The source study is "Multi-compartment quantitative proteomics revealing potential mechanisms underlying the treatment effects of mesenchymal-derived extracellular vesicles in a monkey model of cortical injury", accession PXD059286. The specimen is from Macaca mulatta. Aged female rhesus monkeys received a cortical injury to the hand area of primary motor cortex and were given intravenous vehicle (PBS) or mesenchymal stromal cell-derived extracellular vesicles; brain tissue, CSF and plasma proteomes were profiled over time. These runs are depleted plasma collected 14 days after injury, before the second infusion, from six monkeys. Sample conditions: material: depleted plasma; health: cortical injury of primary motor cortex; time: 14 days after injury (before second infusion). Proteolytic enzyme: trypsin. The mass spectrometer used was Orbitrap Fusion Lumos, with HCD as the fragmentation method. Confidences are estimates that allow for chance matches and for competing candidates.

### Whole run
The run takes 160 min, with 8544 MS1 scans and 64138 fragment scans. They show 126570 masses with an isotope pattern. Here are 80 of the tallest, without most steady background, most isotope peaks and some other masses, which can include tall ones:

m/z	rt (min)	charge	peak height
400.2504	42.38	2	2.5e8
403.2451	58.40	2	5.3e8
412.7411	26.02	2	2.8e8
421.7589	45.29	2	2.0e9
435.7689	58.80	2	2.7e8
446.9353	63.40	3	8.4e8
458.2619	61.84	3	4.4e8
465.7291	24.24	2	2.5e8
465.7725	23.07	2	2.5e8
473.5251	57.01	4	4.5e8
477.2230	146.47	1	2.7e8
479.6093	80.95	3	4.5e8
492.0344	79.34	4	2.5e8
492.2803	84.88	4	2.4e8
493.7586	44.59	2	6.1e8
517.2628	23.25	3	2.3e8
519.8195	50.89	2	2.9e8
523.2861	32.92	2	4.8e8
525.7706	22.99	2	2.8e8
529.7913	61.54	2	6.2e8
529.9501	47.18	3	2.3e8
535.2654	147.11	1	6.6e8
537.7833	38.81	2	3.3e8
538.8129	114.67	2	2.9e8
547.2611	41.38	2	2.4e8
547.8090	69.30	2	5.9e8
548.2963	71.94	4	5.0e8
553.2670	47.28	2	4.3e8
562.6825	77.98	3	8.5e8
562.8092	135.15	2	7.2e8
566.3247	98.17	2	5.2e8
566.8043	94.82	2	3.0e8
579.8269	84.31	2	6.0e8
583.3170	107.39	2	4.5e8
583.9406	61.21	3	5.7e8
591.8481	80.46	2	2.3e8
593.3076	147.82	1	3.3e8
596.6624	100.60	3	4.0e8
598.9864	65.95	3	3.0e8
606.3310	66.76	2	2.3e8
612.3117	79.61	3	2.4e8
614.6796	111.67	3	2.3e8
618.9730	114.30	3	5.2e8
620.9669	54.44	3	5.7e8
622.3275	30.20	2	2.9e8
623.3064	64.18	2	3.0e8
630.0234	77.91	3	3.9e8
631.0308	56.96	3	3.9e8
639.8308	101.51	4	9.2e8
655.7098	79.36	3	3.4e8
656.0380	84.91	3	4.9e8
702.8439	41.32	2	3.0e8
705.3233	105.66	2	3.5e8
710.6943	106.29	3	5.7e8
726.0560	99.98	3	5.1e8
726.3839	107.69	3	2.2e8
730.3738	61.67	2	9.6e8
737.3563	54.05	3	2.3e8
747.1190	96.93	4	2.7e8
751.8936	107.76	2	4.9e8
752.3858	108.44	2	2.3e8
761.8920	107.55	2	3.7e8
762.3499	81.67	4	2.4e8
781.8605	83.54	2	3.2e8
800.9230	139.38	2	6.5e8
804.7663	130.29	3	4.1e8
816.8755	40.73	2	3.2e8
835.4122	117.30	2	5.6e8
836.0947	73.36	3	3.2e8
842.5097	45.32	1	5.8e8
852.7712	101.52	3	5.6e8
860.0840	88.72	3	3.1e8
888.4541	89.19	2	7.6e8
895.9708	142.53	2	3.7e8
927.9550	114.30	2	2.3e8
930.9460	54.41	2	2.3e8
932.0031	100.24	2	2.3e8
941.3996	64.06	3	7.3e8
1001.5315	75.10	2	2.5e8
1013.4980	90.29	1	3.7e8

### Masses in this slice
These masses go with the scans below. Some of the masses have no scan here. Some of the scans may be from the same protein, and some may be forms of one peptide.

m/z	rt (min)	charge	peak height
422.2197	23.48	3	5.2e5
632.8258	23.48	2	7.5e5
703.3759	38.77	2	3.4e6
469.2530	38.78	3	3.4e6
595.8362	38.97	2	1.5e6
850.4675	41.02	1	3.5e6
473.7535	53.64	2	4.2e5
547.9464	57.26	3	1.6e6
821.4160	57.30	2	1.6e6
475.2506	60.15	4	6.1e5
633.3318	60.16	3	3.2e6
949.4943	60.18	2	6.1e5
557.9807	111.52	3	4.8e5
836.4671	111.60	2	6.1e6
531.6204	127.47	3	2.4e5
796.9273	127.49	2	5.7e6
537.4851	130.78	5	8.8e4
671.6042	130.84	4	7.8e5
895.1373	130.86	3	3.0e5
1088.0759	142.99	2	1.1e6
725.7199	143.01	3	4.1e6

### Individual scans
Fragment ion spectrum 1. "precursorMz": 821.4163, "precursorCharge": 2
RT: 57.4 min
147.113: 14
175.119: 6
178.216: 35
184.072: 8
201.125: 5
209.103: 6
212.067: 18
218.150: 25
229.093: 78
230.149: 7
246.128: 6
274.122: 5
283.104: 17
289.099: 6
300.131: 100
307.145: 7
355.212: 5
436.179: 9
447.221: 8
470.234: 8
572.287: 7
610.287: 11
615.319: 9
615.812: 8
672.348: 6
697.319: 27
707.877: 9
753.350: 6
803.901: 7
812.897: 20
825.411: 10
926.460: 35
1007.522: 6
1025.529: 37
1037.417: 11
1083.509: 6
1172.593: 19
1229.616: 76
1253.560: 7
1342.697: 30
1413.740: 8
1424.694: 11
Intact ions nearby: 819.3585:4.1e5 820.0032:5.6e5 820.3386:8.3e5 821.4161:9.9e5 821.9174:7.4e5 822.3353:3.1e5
Peak assignments:
ion	m/z
y1	147.113
y2	218.150
y4	447.221
y5	610.287
y6	697.319
y7	825.411
y8	926.460
y9	1025.529
y10	1172.593
y11	1229.616
y11^2	615.319
y12	1342.697
y13	1413.740
b2	229.093
b3	300.131
b5	470.234
b13	1424.694
y2-NH3	201.125
y9-H2O	1007.522
b2-NH3	212.067
b3-NH3	283.104
precursor-NH3^2	812.897
int TK	230.149
Suggested sequence: NNALGFVTKSYNDAK (near certain)

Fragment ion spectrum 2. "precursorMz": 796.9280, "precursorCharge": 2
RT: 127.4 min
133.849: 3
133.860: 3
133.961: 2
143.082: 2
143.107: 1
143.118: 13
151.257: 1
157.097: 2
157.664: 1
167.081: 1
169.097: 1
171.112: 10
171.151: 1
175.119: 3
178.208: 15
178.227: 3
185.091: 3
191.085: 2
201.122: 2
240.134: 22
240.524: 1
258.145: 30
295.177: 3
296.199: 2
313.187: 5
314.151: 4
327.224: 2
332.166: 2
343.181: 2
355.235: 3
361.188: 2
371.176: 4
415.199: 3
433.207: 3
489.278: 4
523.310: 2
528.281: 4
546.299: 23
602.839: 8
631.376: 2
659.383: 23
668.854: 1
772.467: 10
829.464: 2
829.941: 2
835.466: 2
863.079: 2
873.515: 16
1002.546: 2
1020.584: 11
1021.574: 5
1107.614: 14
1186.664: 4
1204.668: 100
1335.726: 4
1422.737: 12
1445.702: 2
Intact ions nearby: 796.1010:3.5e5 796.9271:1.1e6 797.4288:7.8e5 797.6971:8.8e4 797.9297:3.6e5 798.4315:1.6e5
Peak assignments:
ion	m/z
y1	175.119
y4	489.278
y5	546.299
y6	659.383
y7	772.467
y8	873.515
y9	1020.584
y10	1107.614
y11	1204.668
y11^2	602.839
y13	1422.737
b2	171.112
b3	258.145
y11-H2O	1186.664
b3-H2O	240.134
b4-H2O	371.176
a2	143.118
int PS-CO	157.097
int PS-H2O	167.081
int PS	185.091
int VSMP	415.199
int PSFT	433.207
Suggested sequence: AVSMPSFTILGSNIR (near certain)

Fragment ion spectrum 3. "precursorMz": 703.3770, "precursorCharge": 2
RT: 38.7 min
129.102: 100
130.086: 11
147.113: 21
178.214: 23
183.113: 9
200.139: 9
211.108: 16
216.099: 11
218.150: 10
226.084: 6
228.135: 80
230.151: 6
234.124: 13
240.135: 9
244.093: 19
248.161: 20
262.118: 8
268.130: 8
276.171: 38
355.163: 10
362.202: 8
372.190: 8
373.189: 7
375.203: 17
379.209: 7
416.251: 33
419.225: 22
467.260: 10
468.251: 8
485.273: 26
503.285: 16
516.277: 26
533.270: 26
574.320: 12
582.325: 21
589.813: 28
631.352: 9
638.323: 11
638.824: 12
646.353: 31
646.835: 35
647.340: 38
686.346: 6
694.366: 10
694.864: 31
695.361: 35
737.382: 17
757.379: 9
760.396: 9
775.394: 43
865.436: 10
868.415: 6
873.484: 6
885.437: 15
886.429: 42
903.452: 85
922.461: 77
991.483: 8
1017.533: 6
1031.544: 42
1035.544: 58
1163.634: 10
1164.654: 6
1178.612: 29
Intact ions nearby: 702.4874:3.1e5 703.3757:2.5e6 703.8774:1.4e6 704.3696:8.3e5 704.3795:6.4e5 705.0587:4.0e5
Peak assignments:
ion	m/z
y1	147.113
y2	248.161
y3	362.202
y4	419.225
y5	533.270
y6	646.353
y7	775.394
y8	903.452
y9	1031.544
y9^2	516.277
y10	1178.612
y10^2	589.813
y11^2	646.835
b2	228.135
b3	375.203
b5	631.352
b6	760.396
b7	873.484
y1-H2O	129.102
y1-NH3	130.086
y2-H2O	230.151
y7-H2O	757.379
y8-H2O	885.437
y8-NH3	886.429
y11-NH3^2	638.323
b2-NH3	211.108
b6-NH3^2	372.190
a2	200.139
precursor-H2O^2	694.366
precursor-NH3^2	694.864
int NT	216.099
int NF-CO	234.124
int NF	262.118
int FK	276.171
y11-NH3^2+i	638.824
y11^2+i	647.340
precursor-NH3^2+i	695.361
Suggested sequence: INFKQELNGNTK (near certain)

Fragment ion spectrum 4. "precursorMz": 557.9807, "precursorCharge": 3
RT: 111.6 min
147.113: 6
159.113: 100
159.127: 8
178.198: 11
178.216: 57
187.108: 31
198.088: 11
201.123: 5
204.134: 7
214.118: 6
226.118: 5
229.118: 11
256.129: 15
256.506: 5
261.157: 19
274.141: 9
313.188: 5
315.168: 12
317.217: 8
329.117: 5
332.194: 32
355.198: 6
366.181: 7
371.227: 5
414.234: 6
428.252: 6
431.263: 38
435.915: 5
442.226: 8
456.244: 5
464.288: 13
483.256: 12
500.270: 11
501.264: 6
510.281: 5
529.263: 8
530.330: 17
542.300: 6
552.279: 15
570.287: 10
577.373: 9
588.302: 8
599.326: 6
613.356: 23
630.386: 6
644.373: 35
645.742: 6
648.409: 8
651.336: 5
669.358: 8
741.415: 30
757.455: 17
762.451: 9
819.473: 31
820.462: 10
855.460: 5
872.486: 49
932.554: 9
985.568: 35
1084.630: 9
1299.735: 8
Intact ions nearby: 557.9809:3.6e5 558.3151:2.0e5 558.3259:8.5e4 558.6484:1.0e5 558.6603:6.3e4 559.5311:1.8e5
Peak assignments:
ion	m/z
y1	147.113
y2	261.157
y3	332.194
y4	431.263
y5	530.330
y6	644.373
y7	757.455
y8	872.486
y9	985.568
y10	1084.630
y13	1299.735
b2	187.108
b3	274.141
b7	588.302
y3-NH3	315.168
y4-NH3	414.234
y8-NH3	855.460
b3-H2O	256.129
b4-H2O	355.198
b7-H2O	570.287
b8-H2O	669.358
a2	159.113
int LD-CO	201.123
int NV	214.118
int LD	229.118
int NVV	313.188
int LDLN	456.244
Suggested sequence: SVSVGSAVLDLNVVANK (near certain)
Probably mixed in: KELELQIGNALFIGK, 3+, precursor 558.33. Ions: y2 204.134, y3 317.217, y4 464.288, b4 500.270, y5 577.373, b5 613.356, y6 648.409, b6 741.415, y7 762.451, y8 819.473, y9 932.554

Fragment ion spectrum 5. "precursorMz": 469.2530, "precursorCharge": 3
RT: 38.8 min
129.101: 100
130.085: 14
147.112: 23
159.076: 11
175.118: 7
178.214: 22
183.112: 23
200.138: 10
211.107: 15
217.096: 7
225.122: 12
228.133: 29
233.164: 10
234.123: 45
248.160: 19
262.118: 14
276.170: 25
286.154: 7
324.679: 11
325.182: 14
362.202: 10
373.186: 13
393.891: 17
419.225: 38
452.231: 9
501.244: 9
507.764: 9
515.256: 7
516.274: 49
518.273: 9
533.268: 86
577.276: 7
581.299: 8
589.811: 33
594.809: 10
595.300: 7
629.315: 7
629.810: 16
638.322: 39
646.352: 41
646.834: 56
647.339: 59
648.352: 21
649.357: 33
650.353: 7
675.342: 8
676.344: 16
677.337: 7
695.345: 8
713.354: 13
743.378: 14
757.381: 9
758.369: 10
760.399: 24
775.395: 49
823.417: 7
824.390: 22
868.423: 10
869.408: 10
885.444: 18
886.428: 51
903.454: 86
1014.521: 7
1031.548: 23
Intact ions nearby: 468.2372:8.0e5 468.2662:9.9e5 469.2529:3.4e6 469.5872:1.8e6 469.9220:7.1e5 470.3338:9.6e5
Same neutral mass as scan 3, in a different charge state and at about the same time. The peaks in common include that scan's y5, y6, y7, y8, y9, y9^2, y10^2 and y11^2.
Peak assignments:
ion	m/z
y1	147.112
y2	248.160
y3	362.202
y4	419.225
y5	533.268
y6	646.352
y7	775.395
y8	903.454
y8^2	452.231
y9	1031.548
y9^2	516.274
y10^2	589.811
y11^2	646.834
b2	228.133
b6	760.399
y1-H2O	129.101
y1-NH3	130.085
y5-H2O	515.256
y7-H2O	757.381
y7-NH3	758.369
y8-H2O	885.444
y8-NH3	886.428
y9-NH3	1014.521
y9-NH3^2	507.764
y10-NH3^2	581.299
y11-NH3^2	638.322
b2-NH3	211.107
b6-NH3	743.378
a2	200.138
int NF-CO	234.123
int NF	262.118
int FK	276.170
int NFKQ	518.273
y11^2+i	647.339
Suggested sequence: INFKQELNGNTK (near certain)

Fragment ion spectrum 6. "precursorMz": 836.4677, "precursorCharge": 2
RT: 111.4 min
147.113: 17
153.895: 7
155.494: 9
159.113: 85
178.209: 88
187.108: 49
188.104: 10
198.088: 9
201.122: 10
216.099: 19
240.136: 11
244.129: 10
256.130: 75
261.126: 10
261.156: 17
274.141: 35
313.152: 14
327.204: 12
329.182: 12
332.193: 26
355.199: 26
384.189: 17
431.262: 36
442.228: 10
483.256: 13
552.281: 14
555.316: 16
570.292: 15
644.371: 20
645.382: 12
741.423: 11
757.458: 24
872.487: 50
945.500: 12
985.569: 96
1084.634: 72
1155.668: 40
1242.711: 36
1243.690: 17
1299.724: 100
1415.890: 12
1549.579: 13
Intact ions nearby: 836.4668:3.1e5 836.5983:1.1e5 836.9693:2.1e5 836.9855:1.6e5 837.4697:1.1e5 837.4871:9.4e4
The same neutral mass as scan 4, at another charge and at about the same time. Shared peaks include scan 4's y3, y4, y6, y7, y8, y9, y10 and y13.
Peak assignments:
ion	m/z
y1	147.113
y2	261.156
y3	332.193
y4	431.262
y6	644.371
y7	757.458
y8	872.487
y9	985.569
y10	1084.634
y11	1155.668
y12	1242.711
y13	1299.724
b2	187.108
b3	274.141
y2-NH3	244.129
b3-H2O	256.130
b4-H2O	355.199
b7-H2O	570.292
a2	159.113
int GSA-H2O	198.088
int GSA	216.099
int LNV	327.204
int DLNV	442.228
Suggested sequence: SVSVGSAVLDLNVVANK (near certain)

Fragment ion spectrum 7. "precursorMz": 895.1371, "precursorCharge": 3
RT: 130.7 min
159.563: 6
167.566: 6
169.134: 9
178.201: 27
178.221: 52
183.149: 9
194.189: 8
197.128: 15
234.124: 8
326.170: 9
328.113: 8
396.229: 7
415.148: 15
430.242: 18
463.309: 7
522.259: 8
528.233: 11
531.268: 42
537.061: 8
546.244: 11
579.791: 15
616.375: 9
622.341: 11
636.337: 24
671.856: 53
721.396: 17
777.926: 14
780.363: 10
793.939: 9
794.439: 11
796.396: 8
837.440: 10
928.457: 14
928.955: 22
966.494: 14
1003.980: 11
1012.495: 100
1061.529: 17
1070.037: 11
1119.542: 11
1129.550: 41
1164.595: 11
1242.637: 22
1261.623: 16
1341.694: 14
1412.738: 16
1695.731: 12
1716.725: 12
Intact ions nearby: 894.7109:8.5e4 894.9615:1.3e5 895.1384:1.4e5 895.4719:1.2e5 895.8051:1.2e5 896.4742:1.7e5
Peak assignments:
ion	m/z
y7	837.440
y8	966.494
y9	1129.550
y10	1242.637
y11	1341.694
y12	1412.738
b9	1061.529
b9^2	531.268
b10^2	579.791
b11^2	636.337
b12^2	671.856
b13^2	721.396
b14^2	777.926
b9-H2O^2	522.259
Suggested sequence: NTHRHSITNPLAVLYEFTSQNIK (very likely)

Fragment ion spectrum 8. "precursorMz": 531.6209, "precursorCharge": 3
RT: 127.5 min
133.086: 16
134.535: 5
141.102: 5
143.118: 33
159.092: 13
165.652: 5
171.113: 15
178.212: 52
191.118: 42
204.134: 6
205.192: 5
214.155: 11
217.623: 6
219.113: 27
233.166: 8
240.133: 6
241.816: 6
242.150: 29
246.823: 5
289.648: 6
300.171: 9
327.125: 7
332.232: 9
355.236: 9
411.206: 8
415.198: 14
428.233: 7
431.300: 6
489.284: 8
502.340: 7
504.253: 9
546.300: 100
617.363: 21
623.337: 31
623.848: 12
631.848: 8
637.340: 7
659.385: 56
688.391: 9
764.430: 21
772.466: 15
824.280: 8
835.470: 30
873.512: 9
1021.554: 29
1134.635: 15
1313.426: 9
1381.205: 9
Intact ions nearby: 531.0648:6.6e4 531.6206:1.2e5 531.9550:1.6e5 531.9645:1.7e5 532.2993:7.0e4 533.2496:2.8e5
Same neutral mass as scan 2, at another charge and at about the same time. The peaks in common include scan 2's b2, y4, y5, y6, y7 and y8.
Peak assignments:
ion	m/z
y4	489.284
y5	546.300
y6	659.385
y7	772.466
y8	873.512
b2	171.113
b3-H2O	240.133
a2	143.118
Suggested sequence: AVSMPSFTILGSNIR (very likely)
Probably mixed in: AFIQLWAFDAVKGK, 3+, precursor 531.96. Ions: y2 204.134, b2 219.113, y3 332.232, y4 431.300, y6 617.363, y7 764.430, y8 835.470, y9 1021.554, y10 1134.635

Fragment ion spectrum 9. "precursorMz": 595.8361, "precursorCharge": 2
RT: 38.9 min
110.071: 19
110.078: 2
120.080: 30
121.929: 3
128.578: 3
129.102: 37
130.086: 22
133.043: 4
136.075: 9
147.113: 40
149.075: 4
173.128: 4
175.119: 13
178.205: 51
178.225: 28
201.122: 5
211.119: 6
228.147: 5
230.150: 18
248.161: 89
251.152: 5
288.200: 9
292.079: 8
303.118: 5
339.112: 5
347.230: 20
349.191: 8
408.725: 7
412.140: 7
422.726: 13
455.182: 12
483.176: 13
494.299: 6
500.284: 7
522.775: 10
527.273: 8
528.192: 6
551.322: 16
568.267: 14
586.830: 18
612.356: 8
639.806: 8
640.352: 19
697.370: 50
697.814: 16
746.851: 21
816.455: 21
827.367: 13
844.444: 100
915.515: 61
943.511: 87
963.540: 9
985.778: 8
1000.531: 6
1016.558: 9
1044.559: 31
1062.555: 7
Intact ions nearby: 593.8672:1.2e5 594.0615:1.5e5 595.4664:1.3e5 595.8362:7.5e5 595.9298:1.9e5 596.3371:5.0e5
Peak assignments:
ion	m/z
y1	147.113
y2	248.161
y3	347.230
y4	494.299
y5	551.322
y9	963.540
b2	228.147
b5	527.273
b6	640.352
b7	697.370
b7^2	349.191
b8	844.444
b8^2	422.726
b9	943.511
b10	1044.559
b10^2	522.775
y1-H2O	129.102
y1-NH3	130.086
y2-H2O	230.150
b2-NH3	211.119
a6	612.356
a9	915.515
precursor-H2O^2	586.830
int VT-CO	173.128
int VT	201.122
immonium F	120.080
Suggested sequence: ARNNALGFVTK (near certain)

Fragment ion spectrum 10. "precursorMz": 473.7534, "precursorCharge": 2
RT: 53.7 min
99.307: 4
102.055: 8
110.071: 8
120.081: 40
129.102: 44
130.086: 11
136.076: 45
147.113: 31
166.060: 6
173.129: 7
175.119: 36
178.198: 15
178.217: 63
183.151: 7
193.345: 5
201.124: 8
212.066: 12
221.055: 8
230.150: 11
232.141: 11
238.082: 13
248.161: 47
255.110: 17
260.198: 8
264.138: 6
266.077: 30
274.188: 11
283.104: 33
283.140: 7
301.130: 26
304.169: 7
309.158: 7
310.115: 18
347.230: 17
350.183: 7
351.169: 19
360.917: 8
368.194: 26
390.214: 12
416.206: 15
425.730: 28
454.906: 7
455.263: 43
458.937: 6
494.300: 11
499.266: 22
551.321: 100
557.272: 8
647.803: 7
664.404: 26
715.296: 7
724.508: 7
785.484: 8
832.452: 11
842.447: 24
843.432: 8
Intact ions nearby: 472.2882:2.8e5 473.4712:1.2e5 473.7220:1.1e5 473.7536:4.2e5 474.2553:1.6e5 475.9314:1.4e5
Peak assignments:
ion	m/z
y1	147.113
y2	248.161
y3	347.230
y4	494.300
y5	551.321
y6	664.404
y8	832.452
b2	212.066
b3	283.104
y1-H2O	129.102
y1-NH3	130.086
y2-H2O	230.150
b3-NH3	266.077
a3	255.110
int GFV	304.169
immonium F	120.081
Suggested sequence: NN[-17.0265]ALGFVTK (toss-up); else N[-17.0265]NALGFVTK (long shot)
Localization is not certain.

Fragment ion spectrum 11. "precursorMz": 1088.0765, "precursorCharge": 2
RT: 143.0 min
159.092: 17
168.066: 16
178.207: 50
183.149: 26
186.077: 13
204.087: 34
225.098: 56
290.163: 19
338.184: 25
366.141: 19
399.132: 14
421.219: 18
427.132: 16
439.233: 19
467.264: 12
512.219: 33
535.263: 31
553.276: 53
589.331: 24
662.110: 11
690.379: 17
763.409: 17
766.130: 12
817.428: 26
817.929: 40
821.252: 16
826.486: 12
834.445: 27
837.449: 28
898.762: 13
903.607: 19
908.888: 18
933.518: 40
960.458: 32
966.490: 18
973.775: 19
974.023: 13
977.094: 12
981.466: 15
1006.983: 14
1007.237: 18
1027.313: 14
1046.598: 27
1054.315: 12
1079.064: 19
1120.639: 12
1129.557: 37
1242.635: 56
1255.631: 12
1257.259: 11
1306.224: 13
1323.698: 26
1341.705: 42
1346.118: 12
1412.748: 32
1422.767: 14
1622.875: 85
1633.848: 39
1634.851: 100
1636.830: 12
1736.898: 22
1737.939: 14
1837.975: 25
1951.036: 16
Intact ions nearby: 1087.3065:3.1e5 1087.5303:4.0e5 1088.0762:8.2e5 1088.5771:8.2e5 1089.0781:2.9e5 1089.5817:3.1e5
Compared with scan 7, the neutral mass is about 508.25 Da lighter. Recurring here: scan 7's y7, y8, y9, y10, y11 and y12. Moved by the same mass, divided by the ion's charge: scan 7's b9 to 553.276 (b5 here), b13^2 to 467.264 (b9^2 here).
Peak assignments:
ion	m/z
y5	589.331
y6	690.379
y7	837.449
y8	966.490
y9	1129.557
y10	1242.635
y11	1341.705
y12	1412.748
y14	1622.875
y15	1736.898
y16	1837.975
y17	1951.036
b2	225.098
b3	338.184
b4	439.233
b5	553.276
b7	763.409
b8	834.445
b9	933.518
b9^2	467.264
b10	1046.598
y11-H2O	1323.698
b4-H2O	421.219
b5-H2O	535.263
b8-NH3	817.428
precursor-H2O^2	1079.064
Suggested sequence: HSITNPLAVLYEFTSQNIK (near certain)

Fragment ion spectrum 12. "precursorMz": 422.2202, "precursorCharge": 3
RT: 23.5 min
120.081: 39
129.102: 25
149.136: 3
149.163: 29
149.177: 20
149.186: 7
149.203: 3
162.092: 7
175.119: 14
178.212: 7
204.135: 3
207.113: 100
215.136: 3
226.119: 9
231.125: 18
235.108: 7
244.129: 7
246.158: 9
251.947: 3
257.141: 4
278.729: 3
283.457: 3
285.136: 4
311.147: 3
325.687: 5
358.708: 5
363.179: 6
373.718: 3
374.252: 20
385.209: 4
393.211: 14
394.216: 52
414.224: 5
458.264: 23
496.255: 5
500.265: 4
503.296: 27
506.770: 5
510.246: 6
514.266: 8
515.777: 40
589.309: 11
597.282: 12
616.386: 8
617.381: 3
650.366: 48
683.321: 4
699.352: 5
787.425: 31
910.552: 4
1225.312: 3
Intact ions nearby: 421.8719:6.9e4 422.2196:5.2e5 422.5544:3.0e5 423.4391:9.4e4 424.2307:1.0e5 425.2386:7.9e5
Peak assignments:
ion	m/z
y1	175.119
y2	246.158
y3	374.252
y4	503.296
y5	650.366
y5^2	325.687
y6	787.425
y6^2	394.216
y7^2	458.264
y8^2	515.777
y9^2	589.309
y9^3	393.211
b2	235.108
y6-H2O^2	385.209
y8-H2O^2	506.770
b5-H2O	597.282
a2	207.113
int DK	244.129
int HF-CO	257.141
int HF	285.136
immonium F	120.081
Suggested sequence: SFDKHFEKAR (near certain)

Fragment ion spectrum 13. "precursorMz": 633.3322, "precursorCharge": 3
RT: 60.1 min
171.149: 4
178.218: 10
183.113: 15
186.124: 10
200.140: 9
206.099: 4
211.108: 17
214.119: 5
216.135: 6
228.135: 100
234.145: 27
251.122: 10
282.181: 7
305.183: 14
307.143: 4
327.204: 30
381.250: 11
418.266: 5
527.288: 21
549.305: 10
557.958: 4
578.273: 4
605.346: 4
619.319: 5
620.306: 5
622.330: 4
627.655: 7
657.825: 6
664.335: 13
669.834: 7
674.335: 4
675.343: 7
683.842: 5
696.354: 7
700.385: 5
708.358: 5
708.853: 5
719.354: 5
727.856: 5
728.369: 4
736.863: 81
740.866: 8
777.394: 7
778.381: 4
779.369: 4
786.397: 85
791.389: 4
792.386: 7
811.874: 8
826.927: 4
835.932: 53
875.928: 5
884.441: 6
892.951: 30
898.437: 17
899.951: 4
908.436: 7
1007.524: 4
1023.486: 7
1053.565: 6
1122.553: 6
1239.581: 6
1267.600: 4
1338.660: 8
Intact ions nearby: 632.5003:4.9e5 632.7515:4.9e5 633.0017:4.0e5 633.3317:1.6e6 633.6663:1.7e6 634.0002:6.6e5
Peak assignments:
ion	m/z
y2	234.145
y3	305.183
y4	418.266
y5	549.305
y6	664.335
y7	779.369
y11^2	657.825
y12^2	708.358
y13^2	736.863
y14^2	786.397
y15^2	835.932
y16^2	892.951
b2	228.135
b3	327.204
b12^2	675.343
b13^2	740.866
y2-H2O	216.135
y13-H2O^2	727.856
y14-H2O^2	777.394
y15-H2O^2	826.927
y16-NH3^2	884.441
b2-NH3	211.108
a2	200.140
precursor-NH3^3	627.655
int NV-CO	186.124
int NV	214.119
Suggested sequence: LNVVGTHRIEDDMLASK (near certain)

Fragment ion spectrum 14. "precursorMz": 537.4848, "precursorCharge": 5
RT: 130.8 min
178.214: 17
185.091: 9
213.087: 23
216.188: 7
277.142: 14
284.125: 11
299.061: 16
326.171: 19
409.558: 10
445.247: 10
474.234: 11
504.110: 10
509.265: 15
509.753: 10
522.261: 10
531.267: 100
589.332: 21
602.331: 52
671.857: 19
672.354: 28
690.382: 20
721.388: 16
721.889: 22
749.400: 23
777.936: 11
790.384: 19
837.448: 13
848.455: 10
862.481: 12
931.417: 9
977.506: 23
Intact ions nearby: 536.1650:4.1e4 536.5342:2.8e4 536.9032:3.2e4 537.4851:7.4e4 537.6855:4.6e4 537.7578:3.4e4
Same neutral mass as scan 7, at another charge and at about the same time. Shared peaks include that scan's b9^2, b12^2, b13^2, b14^2 and y7.
Peak assignments:
ion	m/z
y5	589.332
y6	690.382
y7	837.448
b4	509.265
b9^2	531.267
b12^2	671.857
b13^2	721.388
b14^2	777.936
b9-H2O^2	522.261
b12^2+i	672.354
b13^2+i	721.889
Suggested sequence: NTHRHSITNPLAVLYEFTSQNIK (very likely)

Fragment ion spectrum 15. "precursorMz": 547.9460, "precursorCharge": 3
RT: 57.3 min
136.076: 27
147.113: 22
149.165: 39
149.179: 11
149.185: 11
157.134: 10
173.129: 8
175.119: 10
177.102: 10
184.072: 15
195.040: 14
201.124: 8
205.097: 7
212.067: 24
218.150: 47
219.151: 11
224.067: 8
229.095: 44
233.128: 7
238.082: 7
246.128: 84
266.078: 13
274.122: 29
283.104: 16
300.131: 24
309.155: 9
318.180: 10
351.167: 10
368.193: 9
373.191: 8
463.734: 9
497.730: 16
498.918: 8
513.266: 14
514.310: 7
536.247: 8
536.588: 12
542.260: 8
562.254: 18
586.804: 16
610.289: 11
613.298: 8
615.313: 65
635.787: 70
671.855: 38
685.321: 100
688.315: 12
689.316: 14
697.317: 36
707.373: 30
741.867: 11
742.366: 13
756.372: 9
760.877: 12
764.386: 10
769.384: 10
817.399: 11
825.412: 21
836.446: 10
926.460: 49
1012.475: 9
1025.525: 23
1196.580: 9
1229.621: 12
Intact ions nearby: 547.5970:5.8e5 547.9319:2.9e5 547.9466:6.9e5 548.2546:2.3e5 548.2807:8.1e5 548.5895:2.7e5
Same neutral mass as scan 1, at another charge and at about the same time. Shared peaks include that scan's y2, y5, y6, y7, y8, y9, y11 and y11^2.
Peak assignments:
ion	m/z
y1	147.113
y2	218.150
y5	610.289
y6	697.317
y7	825.412
y8	926.460
y8^2	463.734
y9	1025.525
y9^2	513.266
y10^2	586.804
y11	1229.621
y11^2	615.313
y12^2	671.855
y13^2	707.373
b2	229.095
b3	300.131
y2-NH3	201.124
b2-NH3	212.067
b3-NH3	283.104
int GF-CO	177.102
int GF	205.097
int LGF	318.180
immonium Y	136.076
Suggested sequence: NNALGFVTKSYNDAK (near certain)

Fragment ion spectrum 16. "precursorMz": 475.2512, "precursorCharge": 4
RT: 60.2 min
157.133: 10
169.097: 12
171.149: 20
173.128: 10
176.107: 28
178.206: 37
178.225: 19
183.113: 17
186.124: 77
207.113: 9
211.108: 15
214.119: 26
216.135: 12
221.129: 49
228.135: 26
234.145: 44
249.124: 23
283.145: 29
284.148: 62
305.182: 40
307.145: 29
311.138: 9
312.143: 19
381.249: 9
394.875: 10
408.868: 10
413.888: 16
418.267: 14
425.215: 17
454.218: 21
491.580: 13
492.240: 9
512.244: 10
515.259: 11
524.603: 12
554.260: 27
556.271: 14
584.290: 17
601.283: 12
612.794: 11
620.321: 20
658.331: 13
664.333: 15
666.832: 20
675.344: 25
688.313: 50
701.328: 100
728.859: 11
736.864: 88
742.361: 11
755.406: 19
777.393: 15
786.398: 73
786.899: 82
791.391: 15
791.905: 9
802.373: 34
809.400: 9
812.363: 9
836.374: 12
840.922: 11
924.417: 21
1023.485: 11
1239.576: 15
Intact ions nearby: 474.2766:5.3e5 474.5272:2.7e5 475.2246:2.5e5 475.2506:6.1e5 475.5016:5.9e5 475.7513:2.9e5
The same neutral mass as scan 13, at another charge and at about the same time. Shared peaks include scan 13's b2, b12^2, y2, y3, y4, y6, y13^2 and y14^2.
Peak assignments:
ion	m/z
y2	234.145
y3	305.182
y4	418.267
y6	664.333
y13^2	736.864
y13^3	491.580
y14^2	786.398
y14^3	524.603
b2	228.135
b12^2	675.344
y2-H2O	216.135
y14-H2O^2	777.393
b2-NH3	211.108
b12-NH3^2	666.832
y14^2+i	786.899
Suggested sequence: LNVVGTHRIEDDMLASK (near certain)

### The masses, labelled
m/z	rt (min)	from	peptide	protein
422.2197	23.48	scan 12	SFDKHFEKAR	APOB
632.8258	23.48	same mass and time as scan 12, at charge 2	SFDKHFEKAR	APOB
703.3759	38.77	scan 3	INFKQELNGNTK	APOB
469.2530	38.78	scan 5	INFKQELNGNTK	APOB
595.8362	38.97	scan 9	ARNNALGFVTK	APOB
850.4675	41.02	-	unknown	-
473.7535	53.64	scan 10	NN[-17.0265]ALGFVTK (only a guess)	APOB, if the peptide is right
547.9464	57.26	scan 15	NNALGFVTKSYNDAK	APOB
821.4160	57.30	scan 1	NNALGFVTKSYNDAK	APOB
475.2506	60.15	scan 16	LNVVGTHRIEDDMLASK	APOB
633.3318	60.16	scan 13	LNVVGTHRIEDDMLASK	APOB
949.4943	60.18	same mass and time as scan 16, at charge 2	LNVVGTHRIEDDMLASK	APOB
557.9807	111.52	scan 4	SVSVGSAVLDLNVVANK	APOB
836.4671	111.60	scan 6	SVSVGSAVLDLNVVANK	APOB
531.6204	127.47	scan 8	AVSMPSFTILGSNIR	APOB
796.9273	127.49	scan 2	AVSMPSFTILGSNIR	APOB
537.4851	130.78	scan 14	NTHRHSITNPLAVLYEFTSQNIK	APOB
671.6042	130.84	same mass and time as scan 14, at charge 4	NTHRHSITNPLAVLYEFTSQNIK	APOB
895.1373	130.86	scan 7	NTHRHSITNPLAVLYEFTSQNIK	APOB
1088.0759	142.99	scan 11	HSITNPLAVLYEFTSQNIK	APOB
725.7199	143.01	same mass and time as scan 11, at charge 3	HSITNPLAVLYEFTSQNIK	APOB

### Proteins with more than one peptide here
- Scans 1, 2, 3, 4, 5, 6, 7, 8, 9, 11, 12, 13, 14, 15 and 16: 9 peptides of Apolipoprotein B-100 (APOB, F7CEU1). These scans cover residues 3176-3223, 3273-3287, 3434-3445, 3826-3842 and 3924-3940 of its 4555 residues. Scan 10 may belong here too.